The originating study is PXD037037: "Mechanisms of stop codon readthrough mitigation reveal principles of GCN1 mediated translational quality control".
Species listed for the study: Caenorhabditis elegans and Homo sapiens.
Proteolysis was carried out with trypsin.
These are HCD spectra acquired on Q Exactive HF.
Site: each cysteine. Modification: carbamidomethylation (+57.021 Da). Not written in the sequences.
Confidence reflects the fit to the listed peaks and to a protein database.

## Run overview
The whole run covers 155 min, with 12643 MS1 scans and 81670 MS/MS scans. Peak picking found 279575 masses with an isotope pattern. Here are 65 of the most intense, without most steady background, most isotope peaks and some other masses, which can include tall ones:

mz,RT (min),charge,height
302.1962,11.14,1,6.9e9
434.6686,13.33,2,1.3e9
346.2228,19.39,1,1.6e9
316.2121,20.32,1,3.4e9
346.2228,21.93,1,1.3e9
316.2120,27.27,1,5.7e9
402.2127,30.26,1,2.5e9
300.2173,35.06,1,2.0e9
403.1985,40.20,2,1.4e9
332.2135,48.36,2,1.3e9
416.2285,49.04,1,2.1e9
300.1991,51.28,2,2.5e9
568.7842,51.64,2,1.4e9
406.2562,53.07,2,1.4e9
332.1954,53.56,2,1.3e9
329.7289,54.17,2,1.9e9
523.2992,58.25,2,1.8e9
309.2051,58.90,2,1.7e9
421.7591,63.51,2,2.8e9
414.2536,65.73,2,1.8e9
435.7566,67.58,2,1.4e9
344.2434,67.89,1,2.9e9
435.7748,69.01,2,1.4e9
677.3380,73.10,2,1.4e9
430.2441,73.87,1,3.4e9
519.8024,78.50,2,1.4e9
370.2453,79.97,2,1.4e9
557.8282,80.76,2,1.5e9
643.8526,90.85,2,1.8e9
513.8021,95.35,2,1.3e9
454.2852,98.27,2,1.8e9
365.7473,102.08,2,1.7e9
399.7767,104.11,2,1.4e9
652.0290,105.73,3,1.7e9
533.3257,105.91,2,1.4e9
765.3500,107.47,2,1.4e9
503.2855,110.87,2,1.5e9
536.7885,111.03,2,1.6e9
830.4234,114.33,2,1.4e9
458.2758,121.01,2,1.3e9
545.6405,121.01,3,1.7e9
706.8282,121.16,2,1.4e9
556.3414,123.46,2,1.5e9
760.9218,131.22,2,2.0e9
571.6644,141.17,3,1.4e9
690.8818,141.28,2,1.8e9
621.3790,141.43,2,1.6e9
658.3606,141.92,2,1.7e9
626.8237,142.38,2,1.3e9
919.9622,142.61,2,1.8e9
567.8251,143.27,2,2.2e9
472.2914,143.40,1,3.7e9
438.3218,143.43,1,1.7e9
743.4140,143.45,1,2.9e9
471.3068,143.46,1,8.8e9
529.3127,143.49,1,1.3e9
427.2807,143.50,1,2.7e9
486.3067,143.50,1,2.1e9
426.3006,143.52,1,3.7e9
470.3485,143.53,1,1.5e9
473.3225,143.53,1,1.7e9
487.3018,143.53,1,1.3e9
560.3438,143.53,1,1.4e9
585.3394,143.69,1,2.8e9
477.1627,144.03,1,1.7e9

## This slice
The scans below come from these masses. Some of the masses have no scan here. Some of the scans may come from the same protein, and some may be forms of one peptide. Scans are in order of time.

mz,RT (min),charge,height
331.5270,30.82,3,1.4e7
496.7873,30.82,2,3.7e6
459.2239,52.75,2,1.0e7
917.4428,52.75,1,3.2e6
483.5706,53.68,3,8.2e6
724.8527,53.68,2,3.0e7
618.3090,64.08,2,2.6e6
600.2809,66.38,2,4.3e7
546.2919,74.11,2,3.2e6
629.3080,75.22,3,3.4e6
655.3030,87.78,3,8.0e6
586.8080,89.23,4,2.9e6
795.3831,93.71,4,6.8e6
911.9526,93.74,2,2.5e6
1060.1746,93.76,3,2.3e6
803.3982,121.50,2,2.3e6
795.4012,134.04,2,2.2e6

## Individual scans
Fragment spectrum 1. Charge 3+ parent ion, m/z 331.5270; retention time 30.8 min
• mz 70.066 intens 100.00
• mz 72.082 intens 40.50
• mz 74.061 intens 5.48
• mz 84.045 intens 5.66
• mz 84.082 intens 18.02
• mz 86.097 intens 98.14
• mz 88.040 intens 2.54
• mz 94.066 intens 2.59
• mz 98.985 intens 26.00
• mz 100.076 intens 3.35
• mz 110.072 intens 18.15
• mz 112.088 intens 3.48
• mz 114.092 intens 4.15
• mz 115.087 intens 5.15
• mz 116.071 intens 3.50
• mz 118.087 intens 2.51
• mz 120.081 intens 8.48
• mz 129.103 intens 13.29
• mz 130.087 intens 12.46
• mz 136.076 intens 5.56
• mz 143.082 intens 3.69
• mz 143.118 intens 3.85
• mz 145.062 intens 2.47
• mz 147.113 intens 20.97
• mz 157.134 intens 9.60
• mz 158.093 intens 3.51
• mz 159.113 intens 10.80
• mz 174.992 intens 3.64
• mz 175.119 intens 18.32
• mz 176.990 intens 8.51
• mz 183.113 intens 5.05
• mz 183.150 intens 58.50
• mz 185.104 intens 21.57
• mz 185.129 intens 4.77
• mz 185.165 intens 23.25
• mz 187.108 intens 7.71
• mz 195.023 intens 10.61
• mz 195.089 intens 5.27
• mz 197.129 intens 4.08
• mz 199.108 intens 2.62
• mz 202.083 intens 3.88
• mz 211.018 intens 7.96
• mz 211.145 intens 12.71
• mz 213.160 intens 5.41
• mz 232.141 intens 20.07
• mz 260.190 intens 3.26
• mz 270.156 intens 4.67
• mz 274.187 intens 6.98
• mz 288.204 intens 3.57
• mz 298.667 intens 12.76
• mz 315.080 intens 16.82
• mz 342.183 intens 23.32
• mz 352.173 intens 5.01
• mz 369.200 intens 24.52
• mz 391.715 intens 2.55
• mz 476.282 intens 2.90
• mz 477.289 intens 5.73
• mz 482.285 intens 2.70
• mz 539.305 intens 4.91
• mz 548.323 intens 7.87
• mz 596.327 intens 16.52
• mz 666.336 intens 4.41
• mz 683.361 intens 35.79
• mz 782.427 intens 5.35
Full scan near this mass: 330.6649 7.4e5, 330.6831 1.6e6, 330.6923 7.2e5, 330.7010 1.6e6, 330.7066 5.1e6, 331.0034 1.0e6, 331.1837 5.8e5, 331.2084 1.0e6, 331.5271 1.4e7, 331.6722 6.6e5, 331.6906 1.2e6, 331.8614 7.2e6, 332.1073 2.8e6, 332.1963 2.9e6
Interpreted peaks:
175.119	y1 +R
232.141	y2 +G
369.200	y3 +H
185.104	y3++
482.285	y4 +I
539.305	y5 +G
270.156	y5++
596.327	y6 +G
298.667	y6++
683.361	y7 +S
342.183	y7++
782.427	y8 +V
391.715	y8++
211.145	b2 +PI
158.093	y1-NH3
352.173	y3-NH3
666.336	y7-NH3
183.150	a2
145.062	internal SG
159.113	internal VS-CO
185.165	internal IV-CO
187.108	internal VS
195.089	internal HG
202.083	internal SGG
213.160	internal IV
70.066	immonium P
72.082	immonium V
86.097	immonium L/I
110.072	immonium H
112.088	immonium R-NH3
Interpretation: PIVSGGIHGR [near certain, 99%]
From: Glutamate dehydrogenase (gdh-1, Q23621)

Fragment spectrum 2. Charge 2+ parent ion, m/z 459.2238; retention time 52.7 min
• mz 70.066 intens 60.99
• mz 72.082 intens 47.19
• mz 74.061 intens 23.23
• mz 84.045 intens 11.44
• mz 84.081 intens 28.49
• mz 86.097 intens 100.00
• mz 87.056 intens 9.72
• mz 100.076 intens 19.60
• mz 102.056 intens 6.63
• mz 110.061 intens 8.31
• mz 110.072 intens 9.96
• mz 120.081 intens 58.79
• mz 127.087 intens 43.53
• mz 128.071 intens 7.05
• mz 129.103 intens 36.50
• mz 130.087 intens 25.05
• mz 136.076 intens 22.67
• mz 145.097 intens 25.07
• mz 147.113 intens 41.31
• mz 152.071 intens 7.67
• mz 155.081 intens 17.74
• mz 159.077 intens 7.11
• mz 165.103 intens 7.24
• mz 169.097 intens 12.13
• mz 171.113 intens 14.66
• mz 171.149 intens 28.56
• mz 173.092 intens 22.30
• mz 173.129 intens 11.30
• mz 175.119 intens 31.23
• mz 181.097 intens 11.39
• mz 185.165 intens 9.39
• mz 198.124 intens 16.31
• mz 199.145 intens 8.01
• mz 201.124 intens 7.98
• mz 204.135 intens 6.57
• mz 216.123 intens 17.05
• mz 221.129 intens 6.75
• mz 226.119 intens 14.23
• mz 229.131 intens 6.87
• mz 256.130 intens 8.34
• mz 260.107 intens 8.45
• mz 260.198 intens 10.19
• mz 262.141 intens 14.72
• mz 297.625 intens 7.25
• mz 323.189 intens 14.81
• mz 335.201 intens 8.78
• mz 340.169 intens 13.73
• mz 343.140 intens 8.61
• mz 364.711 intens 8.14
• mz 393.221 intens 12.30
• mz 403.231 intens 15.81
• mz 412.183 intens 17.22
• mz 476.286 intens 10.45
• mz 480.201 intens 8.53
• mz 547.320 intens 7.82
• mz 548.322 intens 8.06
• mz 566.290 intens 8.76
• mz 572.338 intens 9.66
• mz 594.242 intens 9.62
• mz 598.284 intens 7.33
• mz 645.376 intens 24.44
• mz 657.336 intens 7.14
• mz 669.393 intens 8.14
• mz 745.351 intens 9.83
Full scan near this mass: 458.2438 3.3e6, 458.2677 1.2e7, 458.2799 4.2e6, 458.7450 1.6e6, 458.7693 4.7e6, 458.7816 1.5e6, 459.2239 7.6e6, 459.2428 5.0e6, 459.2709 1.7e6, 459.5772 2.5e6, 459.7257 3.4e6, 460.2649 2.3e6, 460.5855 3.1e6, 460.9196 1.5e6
Interpreted peaks:
147.113	y1 +K
262.141	y2 +D
226.119	b2 +QP
412.183	b4 +EG
129.103	y1-H2O
130.087	y1-NH3
198.124	a2
70.066	immonium P
84.045	immonium E-H2O
84.081	immonium K-NH3
86.097	immonium L/I
102.056	immonium E
Interpretation: QPEGMLDK [very likely, 95%]
From: Coiled-coil domain-containing protein 171 (CCDC171, Q6TFL3, Homo sapiens)

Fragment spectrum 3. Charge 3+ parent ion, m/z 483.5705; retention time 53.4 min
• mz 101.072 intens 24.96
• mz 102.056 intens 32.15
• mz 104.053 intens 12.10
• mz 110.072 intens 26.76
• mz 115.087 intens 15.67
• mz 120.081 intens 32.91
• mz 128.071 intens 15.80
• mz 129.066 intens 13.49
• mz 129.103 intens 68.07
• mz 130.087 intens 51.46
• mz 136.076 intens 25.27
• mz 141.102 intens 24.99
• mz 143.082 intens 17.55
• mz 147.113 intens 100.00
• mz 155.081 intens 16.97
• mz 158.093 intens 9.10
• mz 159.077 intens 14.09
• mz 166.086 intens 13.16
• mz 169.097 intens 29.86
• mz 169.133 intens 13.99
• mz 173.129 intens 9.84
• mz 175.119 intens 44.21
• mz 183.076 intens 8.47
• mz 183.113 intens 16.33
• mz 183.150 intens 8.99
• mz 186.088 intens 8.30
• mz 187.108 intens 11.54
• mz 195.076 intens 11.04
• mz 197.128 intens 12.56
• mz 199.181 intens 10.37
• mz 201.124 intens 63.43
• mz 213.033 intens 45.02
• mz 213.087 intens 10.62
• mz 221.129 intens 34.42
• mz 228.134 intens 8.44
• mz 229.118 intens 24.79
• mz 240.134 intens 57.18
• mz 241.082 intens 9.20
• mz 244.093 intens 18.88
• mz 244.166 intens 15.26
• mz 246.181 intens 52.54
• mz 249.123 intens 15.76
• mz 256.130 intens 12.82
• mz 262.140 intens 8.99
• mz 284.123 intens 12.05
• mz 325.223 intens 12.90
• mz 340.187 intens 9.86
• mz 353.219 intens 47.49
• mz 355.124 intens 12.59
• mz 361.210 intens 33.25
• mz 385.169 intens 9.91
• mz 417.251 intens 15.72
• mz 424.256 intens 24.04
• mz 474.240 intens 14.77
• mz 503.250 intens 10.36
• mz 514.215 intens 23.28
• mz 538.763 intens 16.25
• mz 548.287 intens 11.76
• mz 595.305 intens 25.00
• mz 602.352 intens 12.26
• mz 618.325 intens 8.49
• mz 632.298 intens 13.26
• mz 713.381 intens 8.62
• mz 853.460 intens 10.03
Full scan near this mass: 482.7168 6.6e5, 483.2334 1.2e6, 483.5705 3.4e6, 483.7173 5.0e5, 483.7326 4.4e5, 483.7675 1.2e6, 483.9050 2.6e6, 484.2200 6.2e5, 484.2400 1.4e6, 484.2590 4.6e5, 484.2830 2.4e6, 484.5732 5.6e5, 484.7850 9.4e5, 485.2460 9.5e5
Interpreted peaks:
175.119	y1 +R
417.251	y3 +LE
548.287	y4 +M
474.240	y7++ +RQD
538.763	y8++ +E
595.305	y9++ +L
158.093	y1-NH3
241.082	b2-H2O
102.056	a1
101.072	immonium Q
104.053	immonium M
Interpretation: EELERQDMLER picked at isotope +1 [very likely, 90%]
From: Large ribosomal subunit protein bL19m (mrpl-19, Q95Y83)

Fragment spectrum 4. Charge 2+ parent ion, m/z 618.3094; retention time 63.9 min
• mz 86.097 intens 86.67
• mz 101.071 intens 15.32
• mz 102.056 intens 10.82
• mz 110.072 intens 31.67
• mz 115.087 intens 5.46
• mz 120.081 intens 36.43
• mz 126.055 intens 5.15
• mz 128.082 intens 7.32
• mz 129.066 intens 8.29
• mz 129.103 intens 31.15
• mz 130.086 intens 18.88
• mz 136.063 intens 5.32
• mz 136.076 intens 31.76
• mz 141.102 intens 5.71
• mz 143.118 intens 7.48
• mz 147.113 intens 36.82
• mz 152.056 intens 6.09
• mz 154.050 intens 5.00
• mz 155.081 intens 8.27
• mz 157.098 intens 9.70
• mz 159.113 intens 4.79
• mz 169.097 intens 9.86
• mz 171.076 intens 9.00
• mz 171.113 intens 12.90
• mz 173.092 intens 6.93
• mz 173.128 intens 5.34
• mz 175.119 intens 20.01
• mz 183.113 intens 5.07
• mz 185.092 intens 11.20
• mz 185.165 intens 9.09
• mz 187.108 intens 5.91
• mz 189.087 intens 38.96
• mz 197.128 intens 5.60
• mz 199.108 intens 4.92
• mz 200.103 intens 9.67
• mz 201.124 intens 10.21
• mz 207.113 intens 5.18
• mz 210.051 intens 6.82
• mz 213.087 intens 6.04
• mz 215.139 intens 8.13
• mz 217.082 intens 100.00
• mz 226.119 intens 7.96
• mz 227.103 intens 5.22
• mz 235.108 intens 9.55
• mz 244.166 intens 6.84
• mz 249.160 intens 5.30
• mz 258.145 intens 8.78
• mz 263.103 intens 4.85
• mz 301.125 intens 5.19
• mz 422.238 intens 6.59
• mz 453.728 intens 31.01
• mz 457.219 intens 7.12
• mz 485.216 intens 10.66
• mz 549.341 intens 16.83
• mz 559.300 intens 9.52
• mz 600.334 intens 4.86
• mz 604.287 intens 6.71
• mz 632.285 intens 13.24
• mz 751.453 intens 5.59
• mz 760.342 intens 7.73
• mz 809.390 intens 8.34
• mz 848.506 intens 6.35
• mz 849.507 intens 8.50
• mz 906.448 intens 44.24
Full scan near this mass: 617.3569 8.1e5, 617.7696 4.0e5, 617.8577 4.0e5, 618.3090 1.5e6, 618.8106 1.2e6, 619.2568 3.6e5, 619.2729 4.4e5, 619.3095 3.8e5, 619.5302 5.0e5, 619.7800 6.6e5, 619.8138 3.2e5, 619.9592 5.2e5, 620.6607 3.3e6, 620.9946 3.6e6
Interpreted peaks:
147.113	y1 +K
422.238	y3 +FQ
559.300	y4 +H
809.390	y6 +SY
906.448	y7 +P
453.728	y7++
217.082	b2 +SE
129.103	y1-H2O
130.086	y1-NH3
258.145	y2-NH3
189.087	a2
157.098	internal PS-CO
185.092	internal PS
485.216	internal PSYH
632.285	internal PSYHF
760.342	internal PSYHFQ
86.097	immonium L/I
101.071	immonium Q
102.056	immonium E
110.072	immonium H
120.081	immonium F
136.076	immonium Y
Interpretation: SEIPSYHFQK [near certain, 99%]
From: Calponin-homology (CH) domain-containing protein (cpt-2, G5ECS9)

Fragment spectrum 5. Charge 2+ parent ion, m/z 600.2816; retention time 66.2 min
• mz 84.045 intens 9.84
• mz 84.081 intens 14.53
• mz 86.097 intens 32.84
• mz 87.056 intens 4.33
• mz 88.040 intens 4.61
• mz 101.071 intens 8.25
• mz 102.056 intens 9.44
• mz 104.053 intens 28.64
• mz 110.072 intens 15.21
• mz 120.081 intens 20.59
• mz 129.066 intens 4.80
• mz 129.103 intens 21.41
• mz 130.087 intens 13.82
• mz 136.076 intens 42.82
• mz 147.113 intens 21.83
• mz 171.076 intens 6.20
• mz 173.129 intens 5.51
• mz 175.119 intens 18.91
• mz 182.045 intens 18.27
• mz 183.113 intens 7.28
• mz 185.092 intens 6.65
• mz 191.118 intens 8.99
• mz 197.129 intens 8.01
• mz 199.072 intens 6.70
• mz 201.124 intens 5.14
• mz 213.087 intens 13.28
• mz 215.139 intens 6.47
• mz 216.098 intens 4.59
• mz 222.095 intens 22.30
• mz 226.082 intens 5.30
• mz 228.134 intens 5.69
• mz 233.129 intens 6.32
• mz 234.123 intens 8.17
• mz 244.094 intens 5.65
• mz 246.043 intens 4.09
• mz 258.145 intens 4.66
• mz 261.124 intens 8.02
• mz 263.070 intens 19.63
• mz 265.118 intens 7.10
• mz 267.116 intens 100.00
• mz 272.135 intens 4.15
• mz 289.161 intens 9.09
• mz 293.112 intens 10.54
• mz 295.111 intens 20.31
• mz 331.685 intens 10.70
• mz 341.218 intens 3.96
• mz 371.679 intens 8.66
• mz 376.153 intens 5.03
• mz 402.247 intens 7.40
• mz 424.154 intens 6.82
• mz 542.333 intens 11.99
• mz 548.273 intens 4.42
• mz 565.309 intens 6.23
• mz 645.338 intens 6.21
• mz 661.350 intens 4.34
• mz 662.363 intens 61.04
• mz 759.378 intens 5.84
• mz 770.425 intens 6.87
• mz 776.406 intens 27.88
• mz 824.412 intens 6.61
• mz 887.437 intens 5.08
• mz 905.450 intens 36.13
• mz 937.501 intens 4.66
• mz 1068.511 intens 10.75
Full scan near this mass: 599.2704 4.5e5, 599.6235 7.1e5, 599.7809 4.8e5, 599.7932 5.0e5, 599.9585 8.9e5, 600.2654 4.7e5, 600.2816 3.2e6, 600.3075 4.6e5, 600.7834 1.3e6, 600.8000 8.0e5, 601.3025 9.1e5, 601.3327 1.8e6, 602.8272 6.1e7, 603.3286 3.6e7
Interpreted peaks:
147.113	y1 +K
548.273	y5
661.350	y6 +L
824.412	y7 +Y
937.501	y8 +L
263.070	b2 +DM[+15.9949]
376.153	b3 +L
129.103	y1-H2O
130.087	y1-NH3
258.145	y2-NH3
199.072	b2-CH4SO
88.040	a1
84.045	immonium Q-NH3
84.081	immonium K-NH3
86.097	immonium L/I
101.071	immonium Q
104.053	immonium M
136.076	immonium Y
Interpretation: DM[+15.9949]LYLDASQK [very likely, 90%]
From: Calponin-homology (CH) domain-containing protein (cpt-2, G5ECS9)

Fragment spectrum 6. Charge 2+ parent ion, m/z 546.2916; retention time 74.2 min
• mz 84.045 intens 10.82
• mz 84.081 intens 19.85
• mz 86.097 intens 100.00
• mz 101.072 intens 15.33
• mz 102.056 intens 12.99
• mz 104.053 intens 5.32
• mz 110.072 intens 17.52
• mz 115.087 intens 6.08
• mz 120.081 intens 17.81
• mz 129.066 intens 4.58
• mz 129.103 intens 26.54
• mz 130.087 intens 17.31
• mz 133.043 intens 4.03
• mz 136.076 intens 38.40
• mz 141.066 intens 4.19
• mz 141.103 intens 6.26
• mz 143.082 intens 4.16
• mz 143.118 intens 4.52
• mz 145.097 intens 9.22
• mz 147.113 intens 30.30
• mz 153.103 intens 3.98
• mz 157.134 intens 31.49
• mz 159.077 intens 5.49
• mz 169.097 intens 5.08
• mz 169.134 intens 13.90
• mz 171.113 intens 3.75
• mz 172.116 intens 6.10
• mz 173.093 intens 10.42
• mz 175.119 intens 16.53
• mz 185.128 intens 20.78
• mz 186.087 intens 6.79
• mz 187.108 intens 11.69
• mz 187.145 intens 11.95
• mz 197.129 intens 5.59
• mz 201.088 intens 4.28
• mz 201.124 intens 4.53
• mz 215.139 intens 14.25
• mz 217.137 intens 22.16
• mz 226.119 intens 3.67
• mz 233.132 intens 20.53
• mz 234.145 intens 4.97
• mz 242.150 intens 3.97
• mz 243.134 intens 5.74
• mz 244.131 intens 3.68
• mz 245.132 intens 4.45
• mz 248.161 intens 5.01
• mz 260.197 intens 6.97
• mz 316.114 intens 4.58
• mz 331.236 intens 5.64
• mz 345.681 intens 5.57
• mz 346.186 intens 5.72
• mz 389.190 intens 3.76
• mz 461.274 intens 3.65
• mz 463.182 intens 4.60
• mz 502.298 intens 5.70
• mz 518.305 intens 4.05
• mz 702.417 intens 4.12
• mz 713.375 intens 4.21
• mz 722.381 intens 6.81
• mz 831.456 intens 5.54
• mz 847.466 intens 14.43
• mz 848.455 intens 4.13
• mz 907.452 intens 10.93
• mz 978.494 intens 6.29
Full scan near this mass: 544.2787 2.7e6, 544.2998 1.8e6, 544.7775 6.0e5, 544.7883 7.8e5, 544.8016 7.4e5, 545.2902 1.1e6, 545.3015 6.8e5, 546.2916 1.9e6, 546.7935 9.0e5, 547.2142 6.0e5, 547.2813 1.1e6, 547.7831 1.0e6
Interpreted peaks:
147.113	y1 +K
260.197	y2 +I
331.236	y3 +A
722.381	y6 +FDE
907.452	y8 +GQ
978.494	y9 +A
185.128	b2 +LA
242.150	b3 +G
129.103	y1-H2O
130.087	y1-NH3
157.134	a2
316.114	internal DEA
463.182	internal FDEA
84.045	immonium E-H2O
84.081	immonium K-NH3
86.097	immonium L/I
101.072	immonium Q
102.056	immonium E
120.081	immonium F
Interpretation: LAGQFDEAIK [near certain, 99%]
From: Coiled-coil and C2 domain-containing protein 1-like (ccct-1, Q9U2M8)

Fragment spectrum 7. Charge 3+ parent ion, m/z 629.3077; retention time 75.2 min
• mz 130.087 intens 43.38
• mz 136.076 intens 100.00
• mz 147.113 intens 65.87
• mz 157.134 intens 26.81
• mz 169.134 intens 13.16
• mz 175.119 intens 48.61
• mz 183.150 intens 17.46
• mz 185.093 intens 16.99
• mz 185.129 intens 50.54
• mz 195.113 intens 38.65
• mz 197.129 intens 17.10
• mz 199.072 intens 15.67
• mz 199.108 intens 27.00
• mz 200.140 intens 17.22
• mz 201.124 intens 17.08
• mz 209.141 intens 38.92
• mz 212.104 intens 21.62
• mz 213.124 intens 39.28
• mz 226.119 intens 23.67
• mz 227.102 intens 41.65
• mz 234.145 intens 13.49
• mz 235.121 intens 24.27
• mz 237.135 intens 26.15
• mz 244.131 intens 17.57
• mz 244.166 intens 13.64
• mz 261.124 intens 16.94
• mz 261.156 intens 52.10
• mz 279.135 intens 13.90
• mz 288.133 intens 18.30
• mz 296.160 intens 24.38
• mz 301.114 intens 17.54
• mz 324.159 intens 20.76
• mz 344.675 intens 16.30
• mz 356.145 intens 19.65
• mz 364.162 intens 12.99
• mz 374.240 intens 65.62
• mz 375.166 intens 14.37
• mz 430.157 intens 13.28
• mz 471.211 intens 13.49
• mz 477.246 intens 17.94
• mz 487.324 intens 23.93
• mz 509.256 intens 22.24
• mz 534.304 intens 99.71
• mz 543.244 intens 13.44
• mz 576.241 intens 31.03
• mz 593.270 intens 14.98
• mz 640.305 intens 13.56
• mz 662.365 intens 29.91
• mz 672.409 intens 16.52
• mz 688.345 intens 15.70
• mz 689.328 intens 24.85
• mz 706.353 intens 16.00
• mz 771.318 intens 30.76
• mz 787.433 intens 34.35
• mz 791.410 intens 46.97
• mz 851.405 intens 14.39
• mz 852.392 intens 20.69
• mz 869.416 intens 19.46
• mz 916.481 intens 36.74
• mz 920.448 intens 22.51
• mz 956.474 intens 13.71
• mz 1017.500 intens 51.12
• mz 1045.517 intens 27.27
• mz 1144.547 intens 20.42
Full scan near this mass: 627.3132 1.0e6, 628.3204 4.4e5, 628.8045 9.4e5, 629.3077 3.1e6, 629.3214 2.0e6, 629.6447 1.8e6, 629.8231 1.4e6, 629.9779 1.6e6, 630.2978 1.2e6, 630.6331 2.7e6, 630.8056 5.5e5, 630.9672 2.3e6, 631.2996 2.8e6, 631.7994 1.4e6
Interpreted peaks:
175.119	y1 +R
534.304	y4 +PYV
662.365	y5 +Q
791.410	y6 +E
920.448	y7 +E
1017.500	y8 +P
509.256	y8++
593.270	b5
706.353	b6 +L
869.416	b7 +Y
212.104	b2-H2O
576.241	b5-NH3
288.133	b5-H2O++
688.345	b6-H2O
689.328	b6-NH3
344.675	b6-H2O++
851.405	b7-H2O
852.392	b7-NH3
356.145	internal PEE
364.162	internal PHE
477.246	internal PHEL
136.076	immonium Y
Interpretation: QTPHELYPEEQPYVR [near certain, 99%]
From: Cuticle collagen bli-1 (bli-1, Q09457)

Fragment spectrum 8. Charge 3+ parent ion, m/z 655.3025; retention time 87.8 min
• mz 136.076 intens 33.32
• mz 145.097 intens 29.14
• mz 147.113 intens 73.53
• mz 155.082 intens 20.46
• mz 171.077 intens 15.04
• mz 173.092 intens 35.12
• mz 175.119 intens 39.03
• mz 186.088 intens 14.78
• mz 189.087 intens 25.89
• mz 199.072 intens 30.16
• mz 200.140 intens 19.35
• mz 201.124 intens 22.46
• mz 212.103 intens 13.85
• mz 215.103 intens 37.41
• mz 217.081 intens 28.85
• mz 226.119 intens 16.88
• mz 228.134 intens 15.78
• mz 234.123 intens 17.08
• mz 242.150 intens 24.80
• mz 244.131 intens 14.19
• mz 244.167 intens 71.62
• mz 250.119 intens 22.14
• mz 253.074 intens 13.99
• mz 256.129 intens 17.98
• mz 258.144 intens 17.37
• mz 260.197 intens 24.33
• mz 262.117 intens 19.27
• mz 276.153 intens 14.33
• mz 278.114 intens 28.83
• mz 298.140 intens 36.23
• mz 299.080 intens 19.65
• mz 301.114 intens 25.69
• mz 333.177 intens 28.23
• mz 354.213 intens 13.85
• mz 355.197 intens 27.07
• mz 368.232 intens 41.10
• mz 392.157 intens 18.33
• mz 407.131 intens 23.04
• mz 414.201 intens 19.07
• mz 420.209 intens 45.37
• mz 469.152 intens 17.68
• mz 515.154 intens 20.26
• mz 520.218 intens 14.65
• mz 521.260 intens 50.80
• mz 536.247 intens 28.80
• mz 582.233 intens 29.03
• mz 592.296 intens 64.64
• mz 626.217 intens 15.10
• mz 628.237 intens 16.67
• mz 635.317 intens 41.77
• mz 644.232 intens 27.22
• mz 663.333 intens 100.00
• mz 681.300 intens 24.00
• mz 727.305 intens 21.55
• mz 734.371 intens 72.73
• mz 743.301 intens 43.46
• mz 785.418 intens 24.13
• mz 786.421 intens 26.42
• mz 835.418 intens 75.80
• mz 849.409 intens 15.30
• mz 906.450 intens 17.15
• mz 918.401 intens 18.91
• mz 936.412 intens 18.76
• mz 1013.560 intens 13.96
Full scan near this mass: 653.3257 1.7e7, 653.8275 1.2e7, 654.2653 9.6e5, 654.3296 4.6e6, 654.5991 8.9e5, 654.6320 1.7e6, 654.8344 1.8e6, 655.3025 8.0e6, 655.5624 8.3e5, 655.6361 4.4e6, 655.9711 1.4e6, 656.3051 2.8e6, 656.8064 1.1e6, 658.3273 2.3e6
Interpreted peaks: no ion series assigned
Interpretation: unknown

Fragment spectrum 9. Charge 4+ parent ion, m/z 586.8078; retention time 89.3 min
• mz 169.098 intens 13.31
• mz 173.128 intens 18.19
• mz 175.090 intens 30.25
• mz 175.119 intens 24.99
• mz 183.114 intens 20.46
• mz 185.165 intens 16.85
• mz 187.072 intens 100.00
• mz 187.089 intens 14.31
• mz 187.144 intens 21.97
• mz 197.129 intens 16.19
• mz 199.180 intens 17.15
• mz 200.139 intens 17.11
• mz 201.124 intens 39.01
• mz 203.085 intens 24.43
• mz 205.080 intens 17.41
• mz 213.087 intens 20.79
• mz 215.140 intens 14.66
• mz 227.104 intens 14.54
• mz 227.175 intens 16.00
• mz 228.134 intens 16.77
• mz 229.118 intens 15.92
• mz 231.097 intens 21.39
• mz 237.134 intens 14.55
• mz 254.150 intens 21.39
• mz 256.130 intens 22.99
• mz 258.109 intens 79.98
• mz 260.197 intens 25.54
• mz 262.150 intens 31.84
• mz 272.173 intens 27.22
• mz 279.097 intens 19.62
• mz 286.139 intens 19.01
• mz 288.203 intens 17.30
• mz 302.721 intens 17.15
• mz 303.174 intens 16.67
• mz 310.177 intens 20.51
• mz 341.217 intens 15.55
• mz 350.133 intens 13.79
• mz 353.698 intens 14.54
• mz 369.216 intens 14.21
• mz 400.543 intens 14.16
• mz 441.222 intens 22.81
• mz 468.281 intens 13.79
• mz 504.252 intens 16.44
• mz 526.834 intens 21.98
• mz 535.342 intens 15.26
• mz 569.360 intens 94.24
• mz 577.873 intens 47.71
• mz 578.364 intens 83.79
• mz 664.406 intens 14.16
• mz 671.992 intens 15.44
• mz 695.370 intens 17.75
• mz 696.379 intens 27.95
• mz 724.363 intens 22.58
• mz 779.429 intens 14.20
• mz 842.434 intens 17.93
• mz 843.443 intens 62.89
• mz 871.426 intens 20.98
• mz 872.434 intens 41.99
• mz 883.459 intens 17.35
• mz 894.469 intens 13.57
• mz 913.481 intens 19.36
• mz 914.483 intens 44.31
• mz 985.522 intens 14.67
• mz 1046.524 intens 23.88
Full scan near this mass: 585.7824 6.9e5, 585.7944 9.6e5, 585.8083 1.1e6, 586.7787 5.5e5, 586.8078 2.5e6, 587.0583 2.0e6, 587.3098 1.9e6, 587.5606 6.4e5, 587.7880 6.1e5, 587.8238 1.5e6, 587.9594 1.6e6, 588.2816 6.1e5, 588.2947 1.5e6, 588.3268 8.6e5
Interpreted peaks:
260.197	y2 +LK
228.134	y6+++
883.459	y8 +SN
1046.524	y9 +Y
256.130	b3 +PGT
369.216	b4 +L
468.281	b5 +V
303.174	b6++ +H
353.698	b7++ +T
400.543	b12+++
671.992	b19+++
341.217	a4
Interpretation: PGTLVHTLGDAHVYSNHVDALK [likely, 80%]
From: Thymidylate synthase (Q9Y052), if the peptide is right

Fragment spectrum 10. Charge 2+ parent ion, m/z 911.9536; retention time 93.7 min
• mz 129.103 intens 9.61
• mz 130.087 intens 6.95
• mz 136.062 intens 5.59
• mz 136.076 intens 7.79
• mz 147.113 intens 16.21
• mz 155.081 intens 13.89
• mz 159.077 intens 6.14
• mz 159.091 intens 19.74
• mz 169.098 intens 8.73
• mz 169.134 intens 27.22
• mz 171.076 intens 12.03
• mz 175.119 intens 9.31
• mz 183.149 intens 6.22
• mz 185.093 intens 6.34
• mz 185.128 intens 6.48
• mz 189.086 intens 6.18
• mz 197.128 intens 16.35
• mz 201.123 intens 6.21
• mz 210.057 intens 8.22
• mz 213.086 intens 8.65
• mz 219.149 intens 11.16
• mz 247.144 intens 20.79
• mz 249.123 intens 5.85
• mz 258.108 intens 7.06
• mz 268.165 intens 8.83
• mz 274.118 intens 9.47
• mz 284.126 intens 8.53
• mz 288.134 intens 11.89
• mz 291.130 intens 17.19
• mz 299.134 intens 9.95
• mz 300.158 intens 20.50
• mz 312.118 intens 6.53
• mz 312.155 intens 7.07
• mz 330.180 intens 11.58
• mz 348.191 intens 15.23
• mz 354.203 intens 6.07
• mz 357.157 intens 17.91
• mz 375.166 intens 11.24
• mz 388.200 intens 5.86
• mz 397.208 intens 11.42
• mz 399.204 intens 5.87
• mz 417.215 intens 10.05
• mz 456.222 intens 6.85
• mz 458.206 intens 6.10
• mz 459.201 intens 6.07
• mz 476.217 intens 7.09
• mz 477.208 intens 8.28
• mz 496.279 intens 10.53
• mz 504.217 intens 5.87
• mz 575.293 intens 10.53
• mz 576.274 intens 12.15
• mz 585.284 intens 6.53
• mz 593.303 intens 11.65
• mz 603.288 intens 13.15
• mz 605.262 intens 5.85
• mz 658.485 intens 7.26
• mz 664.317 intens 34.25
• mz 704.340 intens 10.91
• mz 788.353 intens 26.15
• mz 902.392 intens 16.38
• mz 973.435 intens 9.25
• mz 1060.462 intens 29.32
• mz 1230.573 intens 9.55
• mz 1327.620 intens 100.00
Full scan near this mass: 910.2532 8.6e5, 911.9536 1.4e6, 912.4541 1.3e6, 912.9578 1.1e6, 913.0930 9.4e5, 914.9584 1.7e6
Interpreted peaks:
175.119	y1 +R
576.274	y5
788.353	y7 +PD
902.392	y8 +N
973.435	y9 +A
1060.462	y10 +S
1230.573	y12 +GI
1327.620	y13 +P
664.317	y13++
185.128	b2 +LA
300.158	b3 +D
397.208	b4 +P
496.279	b5 +V
268.165	internal PGI
284.126	internal ADP
312.155	internal DPV
Interpretation: LADPVPGISANPDESNAR [near certain, 99%]
From: Ubiquitin-conjugating enzyme E2 13 (ubc-13, Q95XX0)

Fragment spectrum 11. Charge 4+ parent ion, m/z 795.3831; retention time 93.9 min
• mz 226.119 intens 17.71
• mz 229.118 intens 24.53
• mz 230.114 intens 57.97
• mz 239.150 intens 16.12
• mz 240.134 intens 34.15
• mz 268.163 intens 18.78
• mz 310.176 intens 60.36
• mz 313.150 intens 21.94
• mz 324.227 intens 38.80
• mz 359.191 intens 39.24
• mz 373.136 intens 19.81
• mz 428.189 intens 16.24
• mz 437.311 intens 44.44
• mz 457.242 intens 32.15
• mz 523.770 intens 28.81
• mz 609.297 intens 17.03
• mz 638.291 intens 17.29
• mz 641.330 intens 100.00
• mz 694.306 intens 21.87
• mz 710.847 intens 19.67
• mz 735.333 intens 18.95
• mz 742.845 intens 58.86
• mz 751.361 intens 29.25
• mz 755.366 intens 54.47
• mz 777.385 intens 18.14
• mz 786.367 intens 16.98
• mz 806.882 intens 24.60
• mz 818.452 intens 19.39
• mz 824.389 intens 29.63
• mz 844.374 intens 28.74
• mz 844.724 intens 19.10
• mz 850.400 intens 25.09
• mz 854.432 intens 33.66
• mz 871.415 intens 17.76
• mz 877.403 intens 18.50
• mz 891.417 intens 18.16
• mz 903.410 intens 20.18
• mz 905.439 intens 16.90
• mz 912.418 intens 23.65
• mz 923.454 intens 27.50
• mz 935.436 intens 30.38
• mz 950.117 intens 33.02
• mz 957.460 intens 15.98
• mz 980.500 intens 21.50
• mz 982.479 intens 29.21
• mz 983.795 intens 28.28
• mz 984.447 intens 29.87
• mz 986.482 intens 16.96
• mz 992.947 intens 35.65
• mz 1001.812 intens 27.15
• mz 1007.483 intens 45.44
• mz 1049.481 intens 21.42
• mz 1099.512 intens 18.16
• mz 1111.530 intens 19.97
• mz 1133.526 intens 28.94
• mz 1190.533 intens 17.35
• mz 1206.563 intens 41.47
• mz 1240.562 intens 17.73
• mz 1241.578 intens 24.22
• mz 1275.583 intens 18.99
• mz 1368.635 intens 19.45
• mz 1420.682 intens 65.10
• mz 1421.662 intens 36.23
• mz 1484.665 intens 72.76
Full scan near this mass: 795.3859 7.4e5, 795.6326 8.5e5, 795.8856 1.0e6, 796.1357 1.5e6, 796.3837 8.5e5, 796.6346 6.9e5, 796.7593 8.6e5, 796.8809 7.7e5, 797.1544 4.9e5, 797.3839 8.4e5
Interpreted peaks:
310.176	y2 +YK
457.242	y3 +F
641.330	y5 +PS
755.366	y6 +N
854.432	y7 +V
982.479	y8 +Q
1111.530	y9 +E
1240.562	y10 +E
694.306	y11++ +M[+15.9949]
1484.665	y12 +P
742.845	y12++
806.882	y13++ +K
935.436	y15++ +EQ
992.947	y16++ +D
1049.481	y17++ +L
1206.563	y20++ +SQV
850.400	y21+++ +H
912.418	y23+++ +DA
950.117	y24+++ +L
983.795	y25+++ +T
1007.483	y26+++ +A
230.114	b3 +SAA
984.447	y16-NH3++
313.150	b4-H2O
1420.682	b14-H2O
1421.662	b14-NH3
710.847	b14-H2O++
229.118	internal LD
373.136	internal DEQ
Interpretation: SAATLDAHSQVLDEQKPM[+15.9949]EEQVNPSFYK [very likely, 85%] / SAATLDAHSQVLDEQKP[+15.9949]MEEQVNPSFYK [long shot, 15%]
Localization is not certain.
From: Glutamate dehydrogenase (gdh-1, Q23621)

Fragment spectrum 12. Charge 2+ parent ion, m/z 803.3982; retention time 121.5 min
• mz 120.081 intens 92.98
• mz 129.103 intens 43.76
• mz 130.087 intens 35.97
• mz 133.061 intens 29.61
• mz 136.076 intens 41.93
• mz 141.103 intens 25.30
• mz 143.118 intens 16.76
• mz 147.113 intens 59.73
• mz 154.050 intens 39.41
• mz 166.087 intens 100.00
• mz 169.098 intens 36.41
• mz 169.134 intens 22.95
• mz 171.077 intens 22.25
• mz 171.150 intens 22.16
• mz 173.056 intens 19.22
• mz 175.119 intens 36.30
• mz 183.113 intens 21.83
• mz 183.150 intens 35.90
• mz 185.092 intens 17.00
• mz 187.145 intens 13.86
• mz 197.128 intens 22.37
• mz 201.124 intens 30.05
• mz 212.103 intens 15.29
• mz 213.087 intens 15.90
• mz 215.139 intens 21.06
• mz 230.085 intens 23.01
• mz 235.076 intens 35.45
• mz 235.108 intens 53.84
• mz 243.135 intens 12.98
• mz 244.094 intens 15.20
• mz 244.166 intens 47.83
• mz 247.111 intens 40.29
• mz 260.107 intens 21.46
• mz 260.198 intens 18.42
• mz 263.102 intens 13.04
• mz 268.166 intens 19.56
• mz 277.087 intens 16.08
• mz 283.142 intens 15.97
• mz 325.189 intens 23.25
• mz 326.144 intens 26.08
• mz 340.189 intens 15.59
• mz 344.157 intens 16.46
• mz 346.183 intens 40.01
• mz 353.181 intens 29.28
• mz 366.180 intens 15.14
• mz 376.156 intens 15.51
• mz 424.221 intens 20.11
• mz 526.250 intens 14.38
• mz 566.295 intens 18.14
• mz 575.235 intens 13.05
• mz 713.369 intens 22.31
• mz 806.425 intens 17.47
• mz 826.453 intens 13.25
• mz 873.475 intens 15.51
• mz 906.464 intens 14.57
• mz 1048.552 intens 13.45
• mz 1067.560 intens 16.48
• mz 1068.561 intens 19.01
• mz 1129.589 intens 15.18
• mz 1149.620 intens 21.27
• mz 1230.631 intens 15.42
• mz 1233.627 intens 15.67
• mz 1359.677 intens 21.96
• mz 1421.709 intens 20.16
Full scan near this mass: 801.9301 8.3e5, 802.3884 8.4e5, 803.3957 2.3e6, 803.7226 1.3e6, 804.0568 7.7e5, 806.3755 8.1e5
Interpreted peaks:
147.113	y1 +K
566.295	y5
713.369	y6 +F
826.453	y7 +L
1129.589	y10 +TTT
1230.631	y11 +T
1359.677	y12 +E
247.111	b2 +VM[+15.9949]
376.156	b3 +E
129.103	y1-H2O
130.087	y1-NH3
201.124	y2-NH3
183.113	b2-CH4SO
120.081	immonium F
Interpretation: VM[+15.9949]ETTTTLFSNFAK [near certain, 99%]
From: Esterase cest-33 (cest-33, Q07085)

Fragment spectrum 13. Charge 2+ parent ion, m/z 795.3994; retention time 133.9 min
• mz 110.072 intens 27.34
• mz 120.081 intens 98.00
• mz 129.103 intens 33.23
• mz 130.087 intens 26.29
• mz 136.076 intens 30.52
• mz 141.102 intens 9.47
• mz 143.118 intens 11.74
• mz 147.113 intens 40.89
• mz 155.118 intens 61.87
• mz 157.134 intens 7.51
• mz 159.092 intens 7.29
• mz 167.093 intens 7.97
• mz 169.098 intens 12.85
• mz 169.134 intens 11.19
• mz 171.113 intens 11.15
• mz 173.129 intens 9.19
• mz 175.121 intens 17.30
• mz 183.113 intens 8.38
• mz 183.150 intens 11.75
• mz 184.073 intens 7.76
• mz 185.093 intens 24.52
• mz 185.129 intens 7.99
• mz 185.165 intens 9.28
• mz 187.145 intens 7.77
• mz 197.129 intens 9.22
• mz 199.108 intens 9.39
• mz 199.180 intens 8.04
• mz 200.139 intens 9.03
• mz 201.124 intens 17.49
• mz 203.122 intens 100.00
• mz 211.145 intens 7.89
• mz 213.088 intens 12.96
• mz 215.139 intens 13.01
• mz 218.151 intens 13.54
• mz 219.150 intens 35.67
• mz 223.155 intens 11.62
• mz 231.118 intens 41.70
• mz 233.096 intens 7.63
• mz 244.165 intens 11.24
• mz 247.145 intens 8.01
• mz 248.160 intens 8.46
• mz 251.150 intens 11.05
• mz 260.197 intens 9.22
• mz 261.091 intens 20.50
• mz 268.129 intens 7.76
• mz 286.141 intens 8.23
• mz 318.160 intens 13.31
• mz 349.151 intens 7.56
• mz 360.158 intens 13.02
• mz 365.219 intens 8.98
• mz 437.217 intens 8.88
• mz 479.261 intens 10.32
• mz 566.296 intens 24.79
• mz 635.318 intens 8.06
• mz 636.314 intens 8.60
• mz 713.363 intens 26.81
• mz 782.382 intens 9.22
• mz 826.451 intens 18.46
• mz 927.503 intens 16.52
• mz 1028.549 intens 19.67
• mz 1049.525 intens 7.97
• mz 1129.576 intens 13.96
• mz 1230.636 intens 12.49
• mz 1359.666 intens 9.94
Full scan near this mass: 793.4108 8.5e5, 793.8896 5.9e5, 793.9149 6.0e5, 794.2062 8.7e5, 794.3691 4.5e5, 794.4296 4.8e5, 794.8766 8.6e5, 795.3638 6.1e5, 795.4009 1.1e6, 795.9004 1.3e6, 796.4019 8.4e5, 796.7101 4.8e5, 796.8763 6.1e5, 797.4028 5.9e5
Against scan 12, this peptide measures about 16.00 Da lighter. Shared peaks include scan 12's y1, y5, y6, y7, y10, y11 and y12. Shifted by that mass: scan 12's b2 to 231.118, b3 to 360.158.
Interpreted peaks:
147.113	y1 +K
218.151	y2 +A
365.219	y3 +F
479.261	y4 +N
566.296	y5 +S
713.363	y6 +F
826.451	y7 +L
927.503	y8 +T
1028.549	y9 +T
1129.576	y10 +T
1230.636	y11 +T
1359.666	y12 +E
231.118	b2 +VM
360.158	b3 +E
129.103	y1-H2O
130.087	y1-NH3
200.139	y2-H2O
201.124	y2-NH3
203.122	a2
187.145	internal TL-CO
197.129	internal TL-H2O
215.139	internal TL
233.096	internal ME-CO
261.091	internal ME
349.151	internal FSN
120.081	immonium F
Interpretation: VMETTTTLFSNFAK [near certain, 99%]
From: Esterase cest-33 (cest-33, Q07085)

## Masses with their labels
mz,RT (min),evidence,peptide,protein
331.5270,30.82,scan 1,PIVSGGIHGR,gdh-1
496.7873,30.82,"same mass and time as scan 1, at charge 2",PIVSGGIHGR,gdh-1
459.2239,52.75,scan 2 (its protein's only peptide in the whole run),QPEGMLDK,CCDC171 (rests on one peptide)
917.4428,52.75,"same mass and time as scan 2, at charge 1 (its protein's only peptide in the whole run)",QPEGMLDK,CCDC171 (rests on one peptide)
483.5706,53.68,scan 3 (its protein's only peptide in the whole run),EELERQDMLER picked at isotope +1,mrpl-19 (rests on one peptide)
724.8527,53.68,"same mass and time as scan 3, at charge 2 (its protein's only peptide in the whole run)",EELERQDMLER picked at isotope +1,mrpl-19 (rests on one peptide)
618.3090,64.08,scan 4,SEIPSYHFQK,cpt-2
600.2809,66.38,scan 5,DM[+15.9949]LYLDASQK,cpt-2
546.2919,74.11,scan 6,LAGQFDEAIK,ccct-1
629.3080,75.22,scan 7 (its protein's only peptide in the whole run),QTPHELYPEEQPYVR,bli-1 (rests on one peptide)
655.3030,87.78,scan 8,not assigned,-
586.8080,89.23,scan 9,PGTLVHTLGDAHVYSNHVDALK (uncertain),"Thymidylate synthase (Q9Y052), if the peptide is right"
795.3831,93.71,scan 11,SAATLDAHSQVLDEQKPM[+15.9949]EEQVNPSFYK (site uncertain),gdh-1
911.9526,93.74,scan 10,LADPVPGISANPDESNAR,ubc-13
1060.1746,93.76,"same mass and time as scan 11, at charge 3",SAATLDAHSQVLDEQKPM[+15.9949]EEQVNPSFYK (site uncertain),gdh-1
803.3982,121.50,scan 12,VM[+15.9949]ETTTTLFSNFAK,cest-33
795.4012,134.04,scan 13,VMETTTTLFSNFAK,cest-33

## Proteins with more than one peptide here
- Scans 1 and 11: 2 peptides of Glutamate dehydrogenase (gdh-1, Q23621). These scans cover residues 18-45 and 237-246 of its 536 residues.
- Scans 4 and 5: 2 peptides of Calponin-homology (CH) domain-containing protein (cpt-2, G5ECS9). These scans cover residues 31-40 and 225-234 of its 646 residues.